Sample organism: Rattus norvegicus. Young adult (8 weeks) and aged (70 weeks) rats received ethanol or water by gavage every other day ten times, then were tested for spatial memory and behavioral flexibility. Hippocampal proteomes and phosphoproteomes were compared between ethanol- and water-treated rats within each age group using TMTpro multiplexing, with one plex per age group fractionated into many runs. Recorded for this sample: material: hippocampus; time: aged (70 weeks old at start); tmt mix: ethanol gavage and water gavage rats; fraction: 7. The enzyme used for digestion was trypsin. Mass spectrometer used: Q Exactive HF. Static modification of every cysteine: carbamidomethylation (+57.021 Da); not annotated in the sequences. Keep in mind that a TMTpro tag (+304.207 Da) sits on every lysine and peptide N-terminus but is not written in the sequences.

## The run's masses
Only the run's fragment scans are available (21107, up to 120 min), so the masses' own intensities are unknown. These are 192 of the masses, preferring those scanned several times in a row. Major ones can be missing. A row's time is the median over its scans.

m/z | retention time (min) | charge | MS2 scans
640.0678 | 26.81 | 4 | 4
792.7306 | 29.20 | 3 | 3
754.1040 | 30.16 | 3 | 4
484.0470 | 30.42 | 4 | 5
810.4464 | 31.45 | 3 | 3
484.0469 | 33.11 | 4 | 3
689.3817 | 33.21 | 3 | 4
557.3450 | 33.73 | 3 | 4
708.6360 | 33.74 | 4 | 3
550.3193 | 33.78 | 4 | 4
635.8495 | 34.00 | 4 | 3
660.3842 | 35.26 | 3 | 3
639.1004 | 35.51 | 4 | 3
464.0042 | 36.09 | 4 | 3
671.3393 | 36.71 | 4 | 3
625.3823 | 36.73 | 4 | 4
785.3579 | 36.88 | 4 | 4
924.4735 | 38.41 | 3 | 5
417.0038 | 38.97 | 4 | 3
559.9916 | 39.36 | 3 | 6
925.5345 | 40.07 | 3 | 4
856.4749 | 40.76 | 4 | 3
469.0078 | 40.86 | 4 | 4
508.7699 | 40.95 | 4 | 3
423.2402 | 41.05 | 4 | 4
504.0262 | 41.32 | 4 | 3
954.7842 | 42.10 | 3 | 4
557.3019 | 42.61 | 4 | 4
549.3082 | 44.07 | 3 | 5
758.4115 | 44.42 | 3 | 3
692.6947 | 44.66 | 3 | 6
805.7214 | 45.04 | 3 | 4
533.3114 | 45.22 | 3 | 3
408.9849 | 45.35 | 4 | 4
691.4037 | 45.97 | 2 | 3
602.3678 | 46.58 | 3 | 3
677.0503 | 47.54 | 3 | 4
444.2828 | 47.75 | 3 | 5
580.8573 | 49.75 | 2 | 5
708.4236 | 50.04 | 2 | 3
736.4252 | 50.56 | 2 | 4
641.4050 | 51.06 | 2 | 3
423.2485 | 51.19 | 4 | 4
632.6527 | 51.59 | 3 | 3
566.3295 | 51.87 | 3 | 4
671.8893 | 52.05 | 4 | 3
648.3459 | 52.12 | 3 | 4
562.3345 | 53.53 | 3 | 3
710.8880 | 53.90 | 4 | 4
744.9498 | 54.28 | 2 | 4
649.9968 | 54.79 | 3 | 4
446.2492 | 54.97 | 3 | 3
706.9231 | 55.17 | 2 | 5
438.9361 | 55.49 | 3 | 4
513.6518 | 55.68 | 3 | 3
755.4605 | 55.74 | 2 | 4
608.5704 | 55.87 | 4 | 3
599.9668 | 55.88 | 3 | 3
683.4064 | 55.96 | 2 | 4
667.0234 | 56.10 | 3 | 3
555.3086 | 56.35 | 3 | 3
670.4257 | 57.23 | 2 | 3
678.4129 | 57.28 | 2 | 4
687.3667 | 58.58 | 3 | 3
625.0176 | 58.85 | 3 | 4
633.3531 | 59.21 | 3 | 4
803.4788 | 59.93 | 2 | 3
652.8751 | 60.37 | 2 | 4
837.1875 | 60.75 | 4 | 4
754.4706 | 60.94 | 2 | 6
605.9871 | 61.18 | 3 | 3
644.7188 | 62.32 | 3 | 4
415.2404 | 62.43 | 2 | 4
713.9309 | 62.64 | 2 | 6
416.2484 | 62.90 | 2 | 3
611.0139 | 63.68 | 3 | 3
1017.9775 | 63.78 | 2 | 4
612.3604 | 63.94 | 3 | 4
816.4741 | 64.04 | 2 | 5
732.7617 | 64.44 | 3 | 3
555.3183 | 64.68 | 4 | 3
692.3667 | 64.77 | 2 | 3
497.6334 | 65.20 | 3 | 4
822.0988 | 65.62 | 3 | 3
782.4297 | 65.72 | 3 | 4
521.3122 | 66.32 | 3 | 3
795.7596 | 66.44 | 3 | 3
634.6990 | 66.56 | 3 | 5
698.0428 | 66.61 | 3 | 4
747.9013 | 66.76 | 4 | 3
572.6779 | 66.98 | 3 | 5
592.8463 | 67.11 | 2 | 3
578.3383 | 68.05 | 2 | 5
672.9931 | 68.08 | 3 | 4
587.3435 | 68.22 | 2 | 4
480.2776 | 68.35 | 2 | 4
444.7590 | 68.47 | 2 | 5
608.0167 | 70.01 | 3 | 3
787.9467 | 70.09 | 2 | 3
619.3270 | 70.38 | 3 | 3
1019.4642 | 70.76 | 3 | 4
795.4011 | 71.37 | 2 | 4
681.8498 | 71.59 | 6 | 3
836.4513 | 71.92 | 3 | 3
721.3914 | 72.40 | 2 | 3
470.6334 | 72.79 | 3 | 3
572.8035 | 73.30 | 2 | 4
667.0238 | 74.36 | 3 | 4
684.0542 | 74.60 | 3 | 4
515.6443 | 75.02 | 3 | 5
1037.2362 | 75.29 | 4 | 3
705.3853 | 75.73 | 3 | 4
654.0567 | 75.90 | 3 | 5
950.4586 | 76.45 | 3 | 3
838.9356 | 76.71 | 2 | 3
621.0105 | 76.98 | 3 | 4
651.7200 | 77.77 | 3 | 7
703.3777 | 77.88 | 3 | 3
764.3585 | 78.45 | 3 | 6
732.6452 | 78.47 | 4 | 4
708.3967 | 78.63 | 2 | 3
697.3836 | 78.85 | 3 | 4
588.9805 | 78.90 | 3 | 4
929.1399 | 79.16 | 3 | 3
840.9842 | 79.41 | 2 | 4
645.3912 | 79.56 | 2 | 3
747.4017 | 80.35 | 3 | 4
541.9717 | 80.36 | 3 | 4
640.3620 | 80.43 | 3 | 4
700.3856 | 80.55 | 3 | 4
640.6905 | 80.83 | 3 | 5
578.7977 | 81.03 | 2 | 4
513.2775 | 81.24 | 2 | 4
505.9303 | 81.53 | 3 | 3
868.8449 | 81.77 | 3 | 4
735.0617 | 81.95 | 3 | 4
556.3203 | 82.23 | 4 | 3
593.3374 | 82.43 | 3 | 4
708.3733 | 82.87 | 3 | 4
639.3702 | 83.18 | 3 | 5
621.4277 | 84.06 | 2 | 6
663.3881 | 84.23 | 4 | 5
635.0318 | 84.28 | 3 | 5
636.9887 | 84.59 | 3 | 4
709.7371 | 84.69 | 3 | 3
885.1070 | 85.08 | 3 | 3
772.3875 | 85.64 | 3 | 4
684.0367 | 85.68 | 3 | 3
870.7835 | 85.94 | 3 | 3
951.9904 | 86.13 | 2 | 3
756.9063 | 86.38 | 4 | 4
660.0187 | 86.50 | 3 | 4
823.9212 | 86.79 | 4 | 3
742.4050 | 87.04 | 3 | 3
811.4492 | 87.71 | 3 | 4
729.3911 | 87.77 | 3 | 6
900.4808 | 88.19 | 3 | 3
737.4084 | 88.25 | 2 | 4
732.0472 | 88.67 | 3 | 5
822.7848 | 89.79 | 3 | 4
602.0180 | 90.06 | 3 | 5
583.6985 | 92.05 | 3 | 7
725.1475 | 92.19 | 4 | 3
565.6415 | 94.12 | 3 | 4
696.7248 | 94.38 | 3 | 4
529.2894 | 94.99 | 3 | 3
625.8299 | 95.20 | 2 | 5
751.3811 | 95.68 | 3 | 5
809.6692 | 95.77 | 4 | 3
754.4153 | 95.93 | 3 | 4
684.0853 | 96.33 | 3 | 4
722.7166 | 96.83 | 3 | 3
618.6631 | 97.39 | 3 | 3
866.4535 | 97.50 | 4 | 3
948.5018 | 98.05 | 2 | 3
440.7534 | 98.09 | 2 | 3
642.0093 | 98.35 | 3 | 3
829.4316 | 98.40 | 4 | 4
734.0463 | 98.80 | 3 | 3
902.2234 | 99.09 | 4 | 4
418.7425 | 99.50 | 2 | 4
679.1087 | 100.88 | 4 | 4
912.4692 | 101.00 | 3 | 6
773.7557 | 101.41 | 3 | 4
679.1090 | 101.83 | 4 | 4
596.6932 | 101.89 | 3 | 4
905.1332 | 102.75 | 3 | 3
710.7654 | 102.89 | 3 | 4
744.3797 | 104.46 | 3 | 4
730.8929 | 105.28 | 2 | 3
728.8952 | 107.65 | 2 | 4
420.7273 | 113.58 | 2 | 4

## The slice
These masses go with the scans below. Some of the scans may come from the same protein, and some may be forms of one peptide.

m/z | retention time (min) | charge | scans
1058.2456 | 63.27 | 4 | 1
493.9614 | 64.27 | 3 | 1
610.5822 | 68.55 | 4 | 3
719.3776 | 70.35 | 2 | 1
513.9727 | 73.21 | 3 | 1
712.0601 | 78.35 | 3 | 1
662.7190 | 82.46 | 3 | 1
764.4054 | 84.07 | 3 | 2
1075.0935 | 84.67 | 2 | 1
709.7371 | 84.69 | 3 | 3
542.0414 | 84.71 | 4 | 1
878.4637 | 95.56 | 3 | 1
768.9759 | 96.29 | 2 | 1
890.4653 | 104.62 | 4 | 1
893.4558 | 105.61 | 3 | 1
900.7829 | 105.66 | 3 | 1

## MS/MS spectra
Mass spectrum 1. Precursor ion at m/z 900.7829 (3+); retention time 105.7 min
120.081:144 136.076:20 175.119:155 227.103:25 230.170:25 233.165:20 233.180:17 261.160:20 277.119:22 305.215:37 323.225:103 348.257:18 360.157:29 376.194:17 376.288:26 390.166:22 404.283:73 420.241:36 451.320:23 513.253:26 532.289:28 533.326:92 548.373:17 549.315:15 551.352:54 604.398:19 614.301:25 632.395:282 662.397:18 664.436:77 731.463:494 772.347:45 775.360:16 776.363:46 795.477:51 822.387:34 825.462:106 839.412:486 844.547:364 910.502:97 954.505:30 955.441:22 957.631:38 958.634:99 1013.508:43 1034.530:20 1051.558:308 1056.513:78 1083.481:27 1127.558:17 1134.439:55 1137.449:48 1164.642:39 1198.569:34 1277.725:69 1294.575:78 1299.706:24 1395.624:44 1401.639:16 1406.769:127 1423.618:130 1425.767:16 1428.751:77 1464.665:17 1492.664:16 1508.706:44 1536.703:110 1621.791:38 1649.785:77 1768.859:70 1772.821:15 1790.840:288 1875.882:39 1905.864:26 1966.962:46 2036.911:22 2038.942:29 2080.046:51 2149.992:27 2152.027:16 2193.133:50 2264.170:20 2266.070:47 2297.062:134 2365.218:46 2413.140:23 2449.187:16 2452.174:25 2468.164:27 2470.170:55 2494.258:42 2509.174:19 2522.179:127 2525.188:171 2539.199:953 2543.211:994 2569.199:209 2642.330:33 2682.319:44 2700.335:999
Fragment matches: 120.08 = imm F | 136.08 = imm Y | 175.12 = y1 | 305.22 = intact tag | 360.16 = int. IMD | 376.29 = a1 | 390.17 = int. PEY | 404.28 = b1 | 532.29 = y4-NH3 | 549.32 = y4 | 551.35 = b2 | 662.40 = y5 | 664.44 = b3 | 795.48 = b4 | 825.46 = y6 | 910.50 = b5 | 954.51 = y7 | 1034.53 = y8-NH3 | 1051.56 = y8 | 1164.64 = y9 | 1277.73 = y10 | 1294.58 = b8 | 1395.62 = a9 | 1406.77 = y11 | 1423.62 = b9 | 1508.71 = a10 | 1536.70 = b10 | 1621.79 = a11 | 1649.79 = b11 | 1772.82 = y14-H2O | 1790.84 = y14 | 1875.88 = b13 | 1905.86 = y15 | 2036.91 = y16 | 2038.94 = b14 | 2149.99 = y17 | 2152.03 = b15 | 2266.07 = b16 | 2297.06 = y18 | 2413.14 = b17 | 2700.34 = prec
Peptide matches: {"VFIMDSCDELIPEYLNFIR with a sodium ion in place of a proton (+21.982 Da); the site is not settled": "very likely, 90%"}
From: Heat shock protein HSP 90-beta (Hsp90ab1, P34058)

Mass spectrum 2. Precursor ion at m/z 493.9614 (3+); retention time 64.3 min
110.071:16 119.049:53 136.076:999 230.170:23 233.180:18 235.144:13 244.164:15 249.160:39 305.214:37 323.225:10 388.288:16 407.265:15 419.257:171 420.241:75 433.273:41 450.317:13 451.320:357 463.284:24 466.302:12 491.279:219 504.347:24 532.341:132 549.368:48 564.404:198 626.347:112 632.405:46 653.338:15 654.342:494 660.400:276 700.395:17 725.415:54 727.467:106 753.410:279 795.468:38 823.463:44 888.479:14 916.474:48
Fragment matches: 136.08 = imm Y | 305.21 = intact tag | 420.24 = b1 | 451.32 = y1 | 463.28 = a2 | 491.28 = b2 | 564.40 = y2 | 626.35 = a3 | 654.34 = b3 | 725.42 = a4 | 727.47 = y3 | 753.41 = b4 | 888.48 = a5 | 916.47 = b5
Peptide matches: {"DAYVYLK": "near certain, 99%"}
From: MICOS complex subunit (Apool, A6IV95)

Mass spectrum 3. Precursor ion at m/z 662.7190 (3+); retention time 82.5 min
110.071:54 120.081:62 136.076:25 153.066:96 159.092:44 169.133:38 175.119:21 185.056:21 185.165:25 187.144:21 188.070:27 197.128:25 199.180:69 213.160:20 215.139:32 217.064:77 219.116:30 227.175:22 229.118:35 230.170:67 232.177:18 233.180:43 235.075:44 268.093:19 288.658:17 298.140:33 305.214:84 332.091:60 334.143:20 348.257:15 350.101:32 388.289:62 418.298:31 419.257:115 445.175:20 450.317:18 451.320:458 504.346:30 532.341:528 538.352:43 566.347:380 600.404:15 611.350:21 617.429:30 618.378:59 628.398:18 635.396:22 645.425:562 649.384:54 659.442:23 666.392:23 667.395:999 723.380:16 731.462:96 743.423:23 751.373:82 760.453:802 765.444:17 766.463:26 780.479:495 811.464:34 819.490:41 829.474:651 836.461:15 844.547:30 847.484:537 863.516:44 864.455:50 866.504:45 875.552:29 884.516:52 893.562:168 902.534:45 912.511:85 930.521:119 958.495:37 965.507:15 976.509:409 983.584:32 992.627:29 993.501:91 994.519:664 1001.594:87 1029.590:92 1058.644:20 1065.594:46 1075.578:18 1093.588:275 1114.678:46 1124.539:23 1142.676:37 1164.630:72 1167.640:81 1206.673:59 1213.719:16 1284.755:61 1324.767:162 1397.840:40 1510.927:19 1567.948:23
Fragment matches: 185.17 = int. VL-CO | 187.14 = int. IT-CO | 197.13 = int. IT-H2O | 199.18 = int. LL-CO | 213.16 = int. VL | 215.14 = int. IT | 217.06 = int. SM[Oxidation]-H2O | 227.18 = int. LL | 229.12 = int. LD | 235.08 = int. SM[Oxidation] | 305.21 = intact tag | 332.09 = int. DSM[Oxidation]-H2O | 334.14 = int. SM[Oxidation]V | 350.10 = int. DSM[Oxidation] | 419.26 = b1 | 451.32 = y1 | 504.35 = a2 | 532.34 = b2 | 566.35 = y2 | 617.43 = a3 | 628.40 = b3-NH3 | 645.43 = b3 | 649.38 = y3-H2O | 667.40 = y3 | 743.42 = b4-NH3 | 760.45 = b4 | 780.48 = y4 | 819.49 = a5 | 829.47 = b5-H2O | 847.48 = b5 | 875.55 = y5-H2O | 893.56 = y5 | 930.52 = b6-CH4SO | 976.51 = b6-H2O | 992.63 = y6 | 994.52 = b6 | 1029.59 = b7-CH4SO | 1065.59 = a7 | 1075.58 = b7-H2O | 1093.59 = b7 | 1142.68 = b8-CH4SO | 1206.67 = b8
Peptide matches: {"NLLDSM[Oxidation]VLITDK": "near certain, 99%"}
From: Glypican-1 (Gpc1, P35053)

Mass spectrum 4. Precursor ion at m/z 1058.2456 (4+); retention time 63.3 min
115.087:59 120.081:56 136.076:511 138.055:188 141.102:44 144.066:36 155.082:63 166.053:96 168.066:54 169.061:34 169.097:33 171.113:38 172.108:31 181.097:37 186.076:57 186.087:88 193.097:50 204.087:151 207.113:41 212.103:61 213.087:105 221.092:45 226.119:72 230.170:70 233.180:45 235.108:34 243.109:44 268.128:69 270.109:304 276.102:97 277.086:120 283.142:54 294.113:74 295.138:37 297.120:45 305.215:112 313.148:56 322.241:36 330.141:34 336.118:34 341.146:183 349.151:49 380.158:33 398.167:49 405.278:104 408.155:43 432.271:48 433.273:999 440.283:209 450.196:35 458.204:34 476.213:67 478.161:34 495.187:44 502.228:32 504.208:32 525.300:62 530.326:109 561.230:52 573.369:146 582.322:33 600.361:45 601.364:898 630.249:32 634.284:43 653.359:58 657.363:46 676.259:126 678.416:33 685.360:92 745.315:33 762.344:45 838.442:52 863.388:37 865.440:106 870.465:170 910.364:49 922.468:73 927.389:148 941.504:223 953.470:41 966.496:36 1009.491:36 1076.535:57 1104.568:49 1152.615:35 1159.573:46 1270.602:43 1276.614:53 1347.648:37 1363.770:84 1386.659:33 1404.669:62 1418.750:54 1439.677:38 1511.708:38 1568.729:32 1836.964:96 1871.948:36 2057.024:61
Fragment matches: none made
Peptide matches: no confident match

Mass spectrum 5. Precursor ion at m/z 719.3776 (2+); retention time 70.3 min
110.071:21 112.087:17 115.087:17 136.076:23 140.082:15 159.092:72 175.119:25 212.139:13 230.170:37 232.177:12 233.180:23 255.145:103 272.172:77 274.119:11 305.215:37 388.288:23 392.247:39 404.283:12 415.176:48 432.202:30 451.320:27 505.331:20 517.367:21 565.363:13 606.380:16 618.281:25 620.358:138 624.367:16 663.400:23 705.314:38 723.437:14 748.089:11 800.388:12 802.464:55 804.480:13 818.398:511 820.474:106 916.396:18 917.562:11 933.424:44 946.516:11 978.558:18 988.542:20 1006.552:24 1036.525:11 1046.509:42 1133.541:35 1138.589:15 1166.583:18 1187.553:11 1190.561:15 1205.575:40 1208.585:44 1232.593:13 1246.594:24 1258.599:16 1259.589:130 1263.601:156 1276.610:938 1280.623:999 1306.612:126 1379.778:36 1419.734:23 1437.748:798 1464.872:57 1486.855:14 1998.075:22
Fragment matches: 112.09 = imm R-NH3 | 159.09 = imm W | 175.12 = y1 | 255.15 = y2-NH3 | 272.17 = y2 | 305.22 = intact tag | 392.25 = b1 | 415.18 = y3-NH3 | 432.20 = y3 | 505.33 = b2 | 618.28 = y4 | 620.36 = b3 | 705.31 = y5 | 800.39 = y6-H2O | 802.46 = b5-H2O | 818.40 = y6 | 820.47 = b5 | 916.40 = y7-NH3 | 933.42 = y7 | 978.56 = a6 | 988.54 = b6-H2O | 1006.55 = b6 | 1046.51 = y8 | 1138.59 = a7 | 1166.58 = b7 | 1437.75 = prec
Peptide matches: {"SLDLSWCPR": "near certain, 99%"}
From: F-box/LRR-repeat protein 16 (Fbxl16, Q5MJ12)

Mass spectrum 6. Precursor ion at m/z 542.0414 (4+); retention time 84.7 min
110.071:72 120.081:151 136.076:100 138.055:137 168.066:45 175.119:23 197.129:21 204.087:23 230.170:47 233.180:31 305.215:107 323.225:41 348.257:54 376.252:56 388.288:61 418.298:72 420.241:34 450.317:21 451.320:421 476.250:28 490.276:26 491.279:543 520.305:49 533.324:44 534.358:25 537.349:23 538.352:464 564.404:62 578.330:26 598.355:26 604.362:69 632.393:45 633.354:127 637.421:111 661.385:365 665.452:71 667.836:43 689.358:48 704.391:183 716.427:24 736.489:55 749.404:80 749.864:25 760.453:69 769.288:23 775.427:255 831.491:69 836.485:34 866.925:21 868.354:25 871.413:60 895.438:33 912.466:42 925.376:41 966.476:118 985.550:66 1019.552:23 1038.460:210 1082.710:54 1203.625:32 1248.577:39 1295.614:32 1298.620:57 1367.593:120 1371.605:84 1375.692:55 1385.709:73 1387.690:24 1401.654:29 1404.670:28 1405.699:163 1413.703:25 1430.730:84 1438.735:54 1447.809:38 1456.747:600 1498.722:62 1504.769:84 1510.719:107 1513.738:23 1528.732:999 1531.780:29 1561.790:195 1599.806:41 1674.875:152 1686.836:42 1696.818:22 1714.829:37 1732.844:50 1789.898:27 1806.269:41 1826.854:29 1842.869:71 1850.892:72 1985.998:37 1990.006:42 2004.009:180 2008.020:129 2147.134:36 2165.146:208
Fragment matches: none made
Peptide matches: no confident match

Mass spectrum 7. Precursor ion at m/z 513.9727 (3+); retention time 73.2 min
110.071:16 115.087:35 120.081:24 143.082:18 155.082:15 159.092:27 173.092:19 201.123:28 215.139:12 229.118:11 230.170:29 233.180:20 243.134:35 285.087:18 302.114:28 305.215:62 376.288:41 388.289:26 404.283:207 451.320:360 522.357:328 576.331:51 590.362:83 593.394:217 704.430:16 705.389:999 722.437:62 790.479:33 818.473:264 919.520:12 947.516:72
Fragment matches: 115.09 = int. AA-CO | 143.08 = int. AA | 159.09 = imm W | 201.12 = int. DL-CO | 215.14 = int. LE-CO | 229.12 = int. DL | 243.13 = int. LE | 302.11 = int. WD | 305.22 = intact tag | 376.29 = a1 | 404.28 = b1 | 451.32 = y1 | 522.36 = y2 | 590.36 = b2 | 593.39 = y3 | 704.43 = y4-H2O | 705.39 = b3 | 722.44 = y4 | 790.48 = a4 | 818.47 = b4 | 919.52 = a5 | 947.52 = b5
Peptide matches: {"VWDLEAAK": "near certain, 99%"}
From: Katanin p80 WD40 repeat-containing subunit B1 (Katnb1, A0A0G2JX20)

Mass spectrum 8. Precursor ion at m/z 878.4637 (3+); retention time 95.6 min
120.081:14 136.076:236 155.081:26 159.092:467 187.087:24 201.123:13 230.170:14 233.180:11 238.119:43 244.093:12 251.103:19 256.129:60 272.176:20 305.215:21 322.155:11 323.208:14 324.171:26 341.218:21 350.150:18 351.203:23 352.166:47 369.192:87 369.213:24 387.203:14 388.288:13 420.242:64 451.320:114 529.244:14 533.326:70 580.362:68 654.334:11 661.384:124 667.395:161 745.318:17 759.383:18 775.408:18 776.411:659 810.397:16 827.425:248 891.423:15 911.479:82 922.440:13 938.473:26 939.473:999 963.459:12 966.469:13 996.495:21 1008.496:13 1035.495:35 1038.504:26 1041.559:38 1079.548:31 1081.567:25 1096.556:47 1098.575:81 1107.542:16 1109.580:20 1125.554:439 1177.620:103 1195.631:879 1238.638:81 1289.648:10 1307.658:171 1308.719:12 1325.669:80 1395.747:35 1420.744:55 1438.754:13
Fragment matches: 136.08 = imm Y | 155.08 = int. PG | 159.09 = imm W | 201.12 = int. IS | 238.12 = int. PGT-H2O | 244.09 = int. QD | 256.13 = int. PGT | 305.22 = intact tag | 322.16 = int. YW-CO | 350.15 = int. YW | 369.19 = int. WIS-H2O | 369.21 = int. LPGT | 387.20 = int. WIS | 420.24 = b1 | 451.32 = y1 | 529.24 = int. PGTLC | 533.33 = b2 | 580.36 = y2 | 661.38 = b3 | 667.40 = y3 | 759.38 = b4-NH3 | 776.41 = b4 | 810.40 = y4-NH3 | 827.43 = y4 | 911.48 = a5 | 922.44 = b5-NH3 | 939.47 = b5 | 1041.56 = y6 | 1098.58 = y7 | 1107.54 = b6-H2O | 1125.55 = b6 | 1177.62 = y8-H2O | 1195.63 = y8 | 1238.64 = b7 | 1307.66 = b8-H2O | 1308.72 = y9 | 1325.67 = b8 | 1395.75 = y10 | 1420.74 = b9-H2O | 1438.75 = b9
Peptide matches: {"DIQDYWISLPGTLCSEK": "near certain, 99%"}
From: Glypican-1 (Gpc1, P35053)

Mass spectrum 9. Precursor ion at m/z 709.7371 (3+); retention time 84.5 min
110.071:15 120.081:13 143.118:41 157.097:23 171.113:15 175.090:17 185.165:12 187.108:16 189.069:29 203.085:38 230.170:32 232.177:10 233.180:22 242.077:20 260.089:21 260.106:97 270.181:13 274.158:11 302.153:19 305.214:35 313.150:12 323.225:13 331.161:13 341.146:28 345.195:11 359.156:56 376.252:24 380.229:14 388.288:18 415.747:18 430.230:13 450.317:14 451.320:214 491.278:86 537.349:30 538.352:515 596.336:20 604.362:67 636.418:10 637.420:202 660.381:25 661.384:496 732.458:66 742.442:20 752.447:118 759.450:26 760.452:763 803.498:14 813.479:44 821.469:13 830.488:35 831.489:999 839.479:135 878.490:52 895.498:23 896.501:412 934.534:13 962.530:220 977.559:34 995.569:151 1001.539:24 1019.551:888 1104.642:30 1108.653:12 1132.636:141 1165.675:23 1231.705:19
Fragment matches: 143.12 = int. IG-CO | 157.10 = int. GV | 171.11 = int. IG | 175.09 = int. AM-CO | 187.11 = int. VS | 189.07 = int. MG | 203.09 = int. AM | 242.08 = int. GSD-H2O | 260.09 = int. GSD | 260.11 = int. AMG | 270.18 = int. IGV | 302.15 = int. VAM | 305.21 = intact tag | 359.16 = int. VGSD | 376.25 = b1 | 451.32 = y1 | 491.28 = b2 | 538.35 = y2 | 604.36 = b3 | 637.42 = y3 | 661.38 = b4 | 732.46 = a5 | 742.44 = b5-H2O | 752.45 = y4 | 760.45 = b5 | 803.50 = a6 | 813.48 = b6-H2O | 821.47 = y5-H2O | 831.49 = b6 | 839.48 = y5 | 878.49 = y6-H2O | 896.50 = y6 | 934.53 = a7 | 962.53 = b7 | 977.56 = y7-H2O | 995.57 = y7 | 1001.54 = b8-H2O | 1019.55 = b8 | 1104.64 = a9 | 1108.65 = y8 | 1132.64 = b9 | 1165.68 = y9 | 1231.71 = b10
Peptide matches: {"ADIGVAMGIVGSDVSK": "near certain, 99%"}
From: Sodium/potassium-transporting ATPase subunit alpha-1 (Atp1a1, P06685)

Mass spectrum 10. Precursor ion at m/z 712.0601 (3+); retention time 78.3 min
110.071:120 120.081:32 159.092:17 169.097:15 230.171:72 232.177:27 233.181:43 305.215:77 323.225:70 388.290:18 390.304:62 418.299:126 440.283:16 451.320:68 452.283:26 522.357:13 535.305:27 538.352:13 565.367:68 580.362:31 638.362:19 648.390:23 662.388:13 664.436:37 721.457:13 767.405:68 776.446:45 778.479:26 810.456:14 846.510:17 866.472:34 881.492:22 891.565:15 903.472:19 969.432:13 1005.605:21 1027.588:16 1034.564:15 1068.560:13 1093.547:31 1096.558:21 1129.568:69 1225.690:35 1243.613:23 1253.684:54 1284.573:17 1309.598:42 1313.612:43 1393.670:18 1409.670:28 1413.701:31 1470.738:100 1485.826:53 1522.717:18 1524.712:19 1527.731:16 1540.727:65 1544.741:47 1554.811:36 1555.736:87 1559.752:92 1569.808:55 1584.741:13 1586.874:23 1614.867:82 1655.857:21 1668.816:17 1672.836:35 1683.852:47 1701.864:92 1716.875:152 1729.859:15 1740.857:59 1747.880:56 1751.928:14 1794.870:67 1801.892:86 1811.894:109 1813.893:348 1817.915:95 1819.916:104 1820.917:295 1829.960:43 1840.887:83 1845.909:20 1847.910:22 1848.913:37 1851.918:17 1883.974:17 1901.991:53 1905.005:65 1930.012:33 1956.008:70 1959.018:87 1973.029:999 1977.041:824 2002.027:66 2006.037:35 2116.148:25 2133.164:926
Fragment matches: 120.08 = imm F | 305.22 = intact tag | 390.30 = a1 | 418.30 = b1 | 451.32 = y1 | 565.37 = b2 | 580.36 = y2 | 664.44 = b3 | 721.46 = b4 | 778.48 = b5 | 810.46 = y4 | 881.49 = y5 | 891.57 = b6 | 1005.61 = b7 | 1129.57 = y7 | 1225.69 = a9 | 1243.61 = y8 | 1253.68 = b9 | 1470.74 = y11 | 1554.81 = b12 | 1569.81 = y12 | 1655.86 = a13 | 1683.85 = b13 | 1716.88 = y13
Peptide matches: {"IFVGGLNPEATEEK and a sodium ion in place of a proton (+21.982 Da), position not fixed by the fragments": "toss-up, 40%"}
From: Heterogeneous nuclear ribonucleoprotein A/B (Hnrnpab, A6HE59), if the peptide is right

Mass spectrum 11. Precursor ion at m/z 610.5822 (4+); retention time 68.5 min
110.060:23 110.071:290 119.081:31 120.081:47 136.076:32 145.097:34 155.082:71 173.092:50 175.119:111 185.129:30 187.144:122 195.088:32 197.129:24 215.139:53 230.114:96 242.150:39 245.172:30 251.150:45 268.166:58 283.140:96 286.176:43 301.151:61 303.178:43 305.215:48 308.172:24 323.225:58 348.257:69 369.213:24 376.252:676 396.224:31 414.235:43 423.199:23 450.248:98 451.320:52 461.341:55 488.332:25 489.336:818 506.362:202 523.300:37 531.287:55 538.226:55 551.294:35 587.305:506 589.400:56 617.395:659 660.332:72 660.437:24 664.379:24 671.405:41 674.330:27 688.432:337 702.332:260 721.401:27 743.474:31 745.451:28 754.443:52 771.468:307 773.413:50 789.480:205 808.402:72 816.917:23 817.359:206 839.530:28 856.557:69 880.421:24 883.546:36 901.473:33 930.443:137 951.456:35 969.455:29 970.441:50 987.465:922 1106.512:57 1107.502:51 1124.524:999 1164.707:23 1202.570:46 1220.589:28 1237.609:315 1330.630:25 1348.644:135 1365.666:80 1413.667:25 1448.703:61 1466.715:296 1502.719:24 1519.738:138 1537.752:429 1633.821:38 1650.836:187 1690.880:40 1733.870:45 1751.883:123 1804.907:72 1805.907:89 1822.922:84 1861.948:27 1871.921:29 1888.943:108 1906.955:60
Fragment matches: 110.07 = imm H | 120.08 = imm F | 145.10 = int. AT-CO | 155.08 = int. AT-H2O | 173.09 = int. AT | 175.12 = y1 | 185.13 = int. LA | 187.14 = int. TL-CO | 195.09 = int. HG | 197.13 = int. TL-H2O | 215.14 = int. TL | 230.11 = int. TQ | 242.15 = int. LQ | 251.15 = int. LH | 268.17 = int. ATL-H2O | 283.14 = int. QAT-H2O | 286.18 = int. ATL | 301.15 = int. QAT | 303.18 = y2 | 305.22 = intact tag | 308.17 = int. LHG | 348.26 = a1 | 376.25 = b1 | 414.24 = int. LQAT | 423.20 = int. HGID | 450.25 = y3 | 461.34 = a2 | 489.34 = b2 | 587.31 = y4 | 589.40 = a3 | 617.40 = b3 | 660.44 = a4 | 671.41 = b4-NH3 | 674.33 = y11-H2O++ | 688.43 = b4 | 702.33 = y5 | 771.47 = b5-H2O | 789.48 = b5 | 816.92 = y14-H2O++ | 817.36 = y6 | 930.44 = y7 | 969.46 = y8-H2O | 970.44 = y8-NH3 | 987.47 = y8 | 1106.51 = y9-H2O | 1107.50 = y9-NH3 | 1124.52 = y9 | 1220.59 = y10-NH3 | 1237.61 = y10 | 1348.64 = y11-NH3 | 1365.67 = y11 | 1448.70 = y12-H2O | 1466.72 = y12 | 1519.74 = y13-H2O | 1537.75 = y13 | 1633.82 = y14-NH3 | 1650.84 = y14 | 1733.87 = y15-H2O | 1751.88 = y15 | 1804.91 = y16-H2O | 1805.91 = y16-NH3 | 1822.92 = y16
Peptide matches: {"ALQATLATQLHGIDDHFQR": "near certain, 99%"}
From: Glypican-1 (Gpc1, P35053)

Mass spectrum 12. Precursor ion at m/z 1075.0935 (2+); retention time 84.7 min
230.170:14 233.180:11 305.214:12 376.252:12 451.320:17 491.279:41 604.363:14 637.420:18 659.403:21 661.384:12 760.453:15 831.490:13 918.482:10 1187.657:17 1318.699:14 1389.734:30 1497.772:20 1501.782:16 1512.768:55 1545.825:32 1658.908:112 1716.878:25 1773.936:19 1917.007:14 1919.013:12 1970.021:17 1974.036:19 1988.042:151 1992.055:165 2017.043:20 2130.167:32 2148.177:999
Relative to scan 9, this peptide measures about 21.98 Da heavier. Recurring here: that scan's b1, b2, b3, b4, b5, b6, y1 and y3. Moved by the same mass: scan 9's y6 to 918.48, y9 to 1187.66.
Fragment matches: 305.21 = intact tag | 376.25 = b1 | 451.32 = y1 | 491.28 = b2 | 604.36 = b3 | 637.42 = y3 | 661.38 = b4 | 760.45 = b5 | 831.49 = b6 | 918.48 = y6 | 1187.66 = y9 | 1318.70 = y10 | 1389.73 = y11 | 1512.77 = b13 | 1545.83 = y13 | 1658.91 = y14 | 1773.94 = y15
Peptide matches: {"ADIGVAMGIVGSDVSK with a sodium ion in place of a proton (+21.982 Da); the site is not settled": "very likely, 90%"}
From: Sodium/potassium-transporting ATPase subunit alpha-1 (Atp1a1, P06685)

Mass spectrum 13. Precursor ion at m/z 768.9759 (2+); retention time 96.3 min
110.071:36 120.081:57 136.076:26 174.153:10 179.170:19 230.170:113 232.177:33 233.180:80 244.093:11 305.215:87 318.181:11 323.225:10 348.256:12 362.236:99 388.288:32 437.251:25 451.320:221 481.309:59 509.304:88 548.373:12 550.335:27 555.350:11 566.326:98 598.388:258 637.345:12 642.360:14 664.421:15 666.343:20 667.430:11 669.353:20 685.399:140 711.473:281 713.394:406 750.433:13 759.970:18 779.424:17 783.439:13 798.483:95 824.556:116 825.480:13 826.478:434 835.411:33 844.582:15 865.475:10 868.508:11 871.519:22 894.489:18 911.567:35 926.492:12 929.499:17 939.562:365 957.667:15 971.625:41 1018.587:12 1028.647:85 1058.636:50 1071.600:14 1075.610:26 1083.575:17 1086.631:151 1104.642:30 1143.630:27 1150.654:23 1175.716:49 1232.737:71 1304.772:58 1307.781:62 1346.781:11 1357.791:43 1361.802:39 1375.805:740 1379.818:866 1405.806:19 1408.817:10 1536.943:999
Fragment matches: 120.08 = imm F | 305.22 = intact tag | 318.18 = int. GFI | 362.24 = b1 | 451.32 = y1 | 481.31 = a2 | 509.30 = b2 | 566.33 = b3 | 598.39 = y2 | 685.40 = a4 | 711.47 = y3 | 713.39 = b4 | 759.97 = prec-H2O++ | 798.48 = a5 | 824.56 = y4 | 826.48 = b5 | 911.57 = a6 | 939.56 = b6 | 971.63 = y5 | 1028.65 = y6 | 1058.64 = a7 | 1086.63 = b7 | 1175.72 = y7 | 1536.94 = prec
Peptide matches: {"GFGFILFK": "near certain, 99%"}
From: Heterogeneous nuclear ribonucleoprotein A/B (Hnrnpab, A6HE59)

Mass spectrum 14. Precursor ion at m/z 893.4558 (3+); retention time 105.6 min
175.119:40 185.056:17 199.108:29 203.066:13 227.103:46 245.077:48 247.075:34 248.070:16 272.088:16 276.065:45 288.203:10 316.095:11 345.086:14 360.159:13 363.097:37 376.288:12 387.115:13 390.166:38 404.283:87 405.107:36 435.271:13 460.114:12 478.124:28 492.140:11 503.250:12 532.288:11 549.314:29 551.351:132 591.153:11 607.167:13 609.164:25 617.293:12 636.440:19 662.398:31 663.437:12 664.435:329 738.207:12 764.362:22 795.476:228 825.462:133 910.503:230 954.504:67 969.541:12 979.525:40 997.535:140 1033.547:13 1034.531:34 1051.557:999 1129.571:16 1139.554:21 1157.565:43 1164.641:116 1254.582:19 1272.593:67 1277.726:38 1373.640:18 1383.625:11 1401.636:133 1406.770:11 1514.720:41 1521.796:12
Against scan 1, this peptide measures about 21.98 Da lighter. Recurring here: scan 1's y4, y5, y6, y7, y8, y9, y10 and y11. Shifted by that mass: scan 1's b8 to 1272.59, b9 to 1401.64, b10 to 1514.72.
Fragment matches: 175.12 = y1 | 185.06 = int. DS-H2O | 199.11 = int. PE-CO | 203.07 = int. DS | 227.10 = int. PE | 245.08 = int. DE | 247.08 = int. MD | 248.07 = int. SC | 276.07 = int. CD | 288.20 = y2 | 345.09 = int. DSC-H2O | 360.16 = int. IMD | 363.10 = int. DSC | 376.29 = a1 | 390.17 = int. PEY | 404.28 = b1 | 405.11 = int. CDE | 435.27 = y3 | 478.12 = int. DSCD | 492.14 = int. SCDE | 503.25 = int. IPEY | 532.29 = y4-NH3 | 549.31 = y4 | 551.35 = b2 | 617.29 = int. PEYLN | 636.44 = a3 | 662.40 = y5 | 664.44 = b3 | 764.36 = int. PEYLNF | 795.48 = b4 | 825.46 = y6 | 910.50 = b5 | 954.50 = y7 | 969.54 = a6 | 979.53 = b6-H2O | 997.54 = b6 | 1033.55 = y8-H2O | 1034.53 = y8-NH3 | 1051.56 = y8 | 1129.57 = a7 | 1139.55 = b7-H2O | 1157.57 = b7 | 1164.64 = y9 | 1254.58 = b8-H2O | 1272.59 = b8 | 1277.73 = y10 | 1373.64 = a9 | 1383.63 = b9-H2O | 1401.64 = b9 | 1406.77 = y11 | 1514.72 = b10 | 1521.80 = y12
Peptide matches: {"VFIMDSCDELIPEYLNFIR": "near certain, 99%"}
From: Heat shock protein HSP 90-beta (Hsp90ab1, P34058)

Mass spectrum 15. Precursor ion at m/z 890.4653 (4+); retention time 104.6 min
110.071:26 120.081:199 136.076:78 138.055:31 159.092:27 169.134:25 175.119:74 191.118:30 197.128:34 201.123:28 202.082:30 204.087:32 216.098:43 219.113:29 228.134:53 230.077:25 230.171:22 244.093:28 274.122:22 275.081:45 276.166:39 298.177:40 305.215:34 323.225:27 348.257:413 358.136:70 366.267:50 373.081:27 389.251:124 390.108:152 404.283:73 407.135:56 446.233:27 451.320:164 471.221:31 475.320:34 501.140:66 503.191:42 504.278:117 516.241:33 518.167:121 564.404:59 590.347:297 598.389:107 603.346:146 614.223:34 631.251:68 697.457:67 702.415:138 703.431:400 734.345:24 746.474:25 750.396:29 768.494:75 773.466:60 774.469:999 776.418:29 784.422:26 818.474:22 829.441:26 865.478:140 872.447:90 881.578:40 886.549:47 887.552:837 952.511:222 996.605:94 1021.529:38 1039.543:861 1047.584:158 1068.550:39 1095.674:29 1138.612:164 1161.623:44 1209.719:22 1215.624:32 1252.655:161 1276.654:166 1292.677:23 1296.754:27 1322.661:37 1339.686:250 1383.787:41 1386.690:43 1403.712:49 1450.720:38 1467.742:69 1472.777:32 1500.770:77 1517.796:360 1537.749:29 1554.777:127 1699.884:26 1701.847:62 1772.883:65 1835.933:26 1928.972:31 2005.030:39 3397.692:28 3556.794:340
Fragment matches: 120.08 = imm F | 136.08 = imm Y | 175.12 = y1 | 191.12 = int. AF-CO | 202.08 = int. SN | 216.10 = int. SQ | 219.11 = int. AF | 228.13 = int. GVA | 230.08 = int. ND | 244.09 = int. DQ | 274.12 = int. IC | 275.08 = int. CN | 276.17 = y2 | 305.22 = intact tag | 358.14 = int. NDQ | 389.25 = y3 | 390.11 = int. CND | 404.28 = b1 | 471.22 = int. NDQL | 475.32 = b2 | 503.19 = int. ICND | 504.28 = y4 | 518.17 = int. CNDQ | 590.35 = b3 | 603.35 = y5 | 702.42 = y6 | 703.43 = b4 | 746.47 = a5 | 774.47 = b5 | 865.48 = y7 | 887.55 = b6 | 952.51 = y8 | 1021.53 = y19++ | 1039.54 = y9 | 1047.58 = b7 | 1138.61 = y10 | 1161.62 = b8 | 1252.66 = y11 | 1276.65 = b9 | 1322.66 = y12-NH3 | 1339.69 = y12 | 1386.69 = b10-H2O | 1450.72 = y13-NH3 | 1467.74 = y13 | 1500.77 = b11-NH3 | 1517.80 = b11 | 1537.75 = y14-NH3 | 1554.78 = y14 | 1701.85 = y15 | 1772.88 = y16 | 1928.97 = y18
Peptide matches: {"VADLAICNDQLIGVAFSQSNVSSYVVDLTR": "near certain, 99%"}
From: Katanin p80 WD40 repeat-containing subunit B1 (Katnb1, A0A0G2JX20)

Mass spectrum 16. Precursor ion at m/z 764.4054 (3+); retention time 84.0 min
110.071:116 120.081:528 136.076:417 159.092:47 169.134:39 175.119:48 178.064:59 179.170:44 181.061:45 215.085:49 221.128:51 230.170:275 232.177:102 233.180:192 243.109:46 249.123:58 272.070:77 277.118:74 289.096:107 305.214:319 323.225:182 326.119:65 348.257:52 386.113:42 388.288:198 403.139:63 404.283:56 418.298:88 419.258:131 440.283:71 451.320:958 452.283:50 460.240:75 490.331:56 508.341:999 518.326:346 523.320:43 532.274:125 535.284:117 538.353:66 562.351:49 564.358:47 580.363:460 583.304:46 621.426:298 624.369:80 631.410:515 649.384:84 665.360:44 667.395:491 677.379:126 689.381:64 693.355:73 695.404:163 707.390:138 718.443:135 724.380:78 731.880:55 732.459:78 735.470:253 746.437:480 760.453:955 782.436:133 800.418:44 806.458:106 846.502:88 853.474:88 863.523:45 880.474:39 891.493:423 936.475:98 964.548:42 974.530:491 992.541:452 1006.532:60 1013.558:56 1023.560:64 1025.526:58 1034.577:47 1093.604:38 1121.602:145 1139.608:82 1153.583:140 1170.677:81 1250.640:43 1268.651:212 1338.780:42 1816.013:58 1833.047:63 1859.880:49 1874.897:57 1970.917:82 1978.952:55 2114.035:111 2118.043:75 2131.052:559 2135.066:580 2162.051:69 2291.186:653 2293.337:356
Fragment matches: 120.08 = imm F | 221.13 = int. TF-CO | 243.11 = int. QN | 249.12 = int. TF | 277.12 = int. FE | 289.10 = int. CQ | 305.21 = intact tag | 403.14 = int. CQN | 419.26 = b1 | 451.32 = y1 | 490.33 = a2 | 508.34 = y2 | 518.33 = b2 | 621.43 = y3 | 631.41 = b3 | 718.44 = y4-NH3 | 732.46 = a4 | 735.47 = y4 | 760.45 = b4 | 846.50 = y5-NH3 | 863.52 = y5 | 891.49 = b5 | 964.55 = a6 | 974.53 = b6-H2O | 992.54 = b6 | 1006.53 = y6-NH3 | 1023.56 = y6 | 1121.60 = b7-H2O | 1139.61 = b7 | 1250.64 = b8-H2O | 1268.65 = b8
Peptide matches: {"NVLEMTFECQNLGK": "near certain, 99%"}
From: DENN domain-containing protein 5A (Dennd5a, G3V7Q0)

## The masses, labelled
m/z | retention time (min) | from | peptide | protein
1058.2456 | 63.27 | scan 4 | not assigned | -
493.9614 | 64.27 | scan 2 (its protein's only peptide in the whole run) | DAYVYLK | Apool (rests on one peptide)
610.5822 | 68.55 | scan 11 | ALQATLATQLHGIDDHFQR | Gpc1
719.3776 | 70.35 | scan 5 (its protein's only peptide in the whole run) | SLDLSWCPR | Fbxl16 (rests on one peptide)
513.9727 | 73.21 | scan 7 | VWDLEAAK | Katnb1
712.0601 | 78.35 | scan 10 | IFVGGLNPEATEEK plus a sodium ion in place of a proton (+21.982 Da), site not determined (only a guess) | Hnrnpab, if the peptide is right
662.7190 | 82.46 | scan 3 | NLLDSM[Oxidation]VLITDK | Gpc1
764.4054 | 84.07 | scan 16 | NVLEMTFECQNLGK | Dennd5a
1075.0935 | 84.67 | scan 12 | ADIGVAMGIVGSDVSK and a sodium ion in place of a proton (+21.982 Da), position not fixed by the fragments | Atp1a1
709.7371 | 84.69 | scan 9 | ADIGVAMGIVGSDVSK | Atp1a1
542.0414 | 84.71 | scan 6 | not assigned | -
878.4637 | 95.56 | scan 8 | DIQDYWISLPGTLCSEK | Gpc1
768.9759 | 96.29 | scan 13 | GFGFILFK | Hnrnpab
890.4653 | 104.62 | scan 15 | VADLAICNDQLIGVAFSQSNVSSYVVDLTR | Katnb1
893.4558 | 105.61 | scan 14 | VFIMDSCDELIPEYLNFIR | Hsp90ab1
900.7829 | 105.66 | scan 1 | VFIMDSCDELIPEYLNFIR and a sodium ion in place of a proton (+21.982 Da), position not fixed by the fragments | Hsp90ab1

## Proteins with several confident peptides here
- Scans 3, 8 and 11: 3 peptides of Glypican-1 (Gpc1, P35053). These scans cover residues 95-113, 292-303 and 388-404 of its 558 residues.
- Scans 7 and 15: 2 peptides of Katanin p80 WD40 repeat-containing subunit B1 (Katnb1, A0A0G2JX20). These scans cover residues 89-96 and 275-304 of its 659 residues.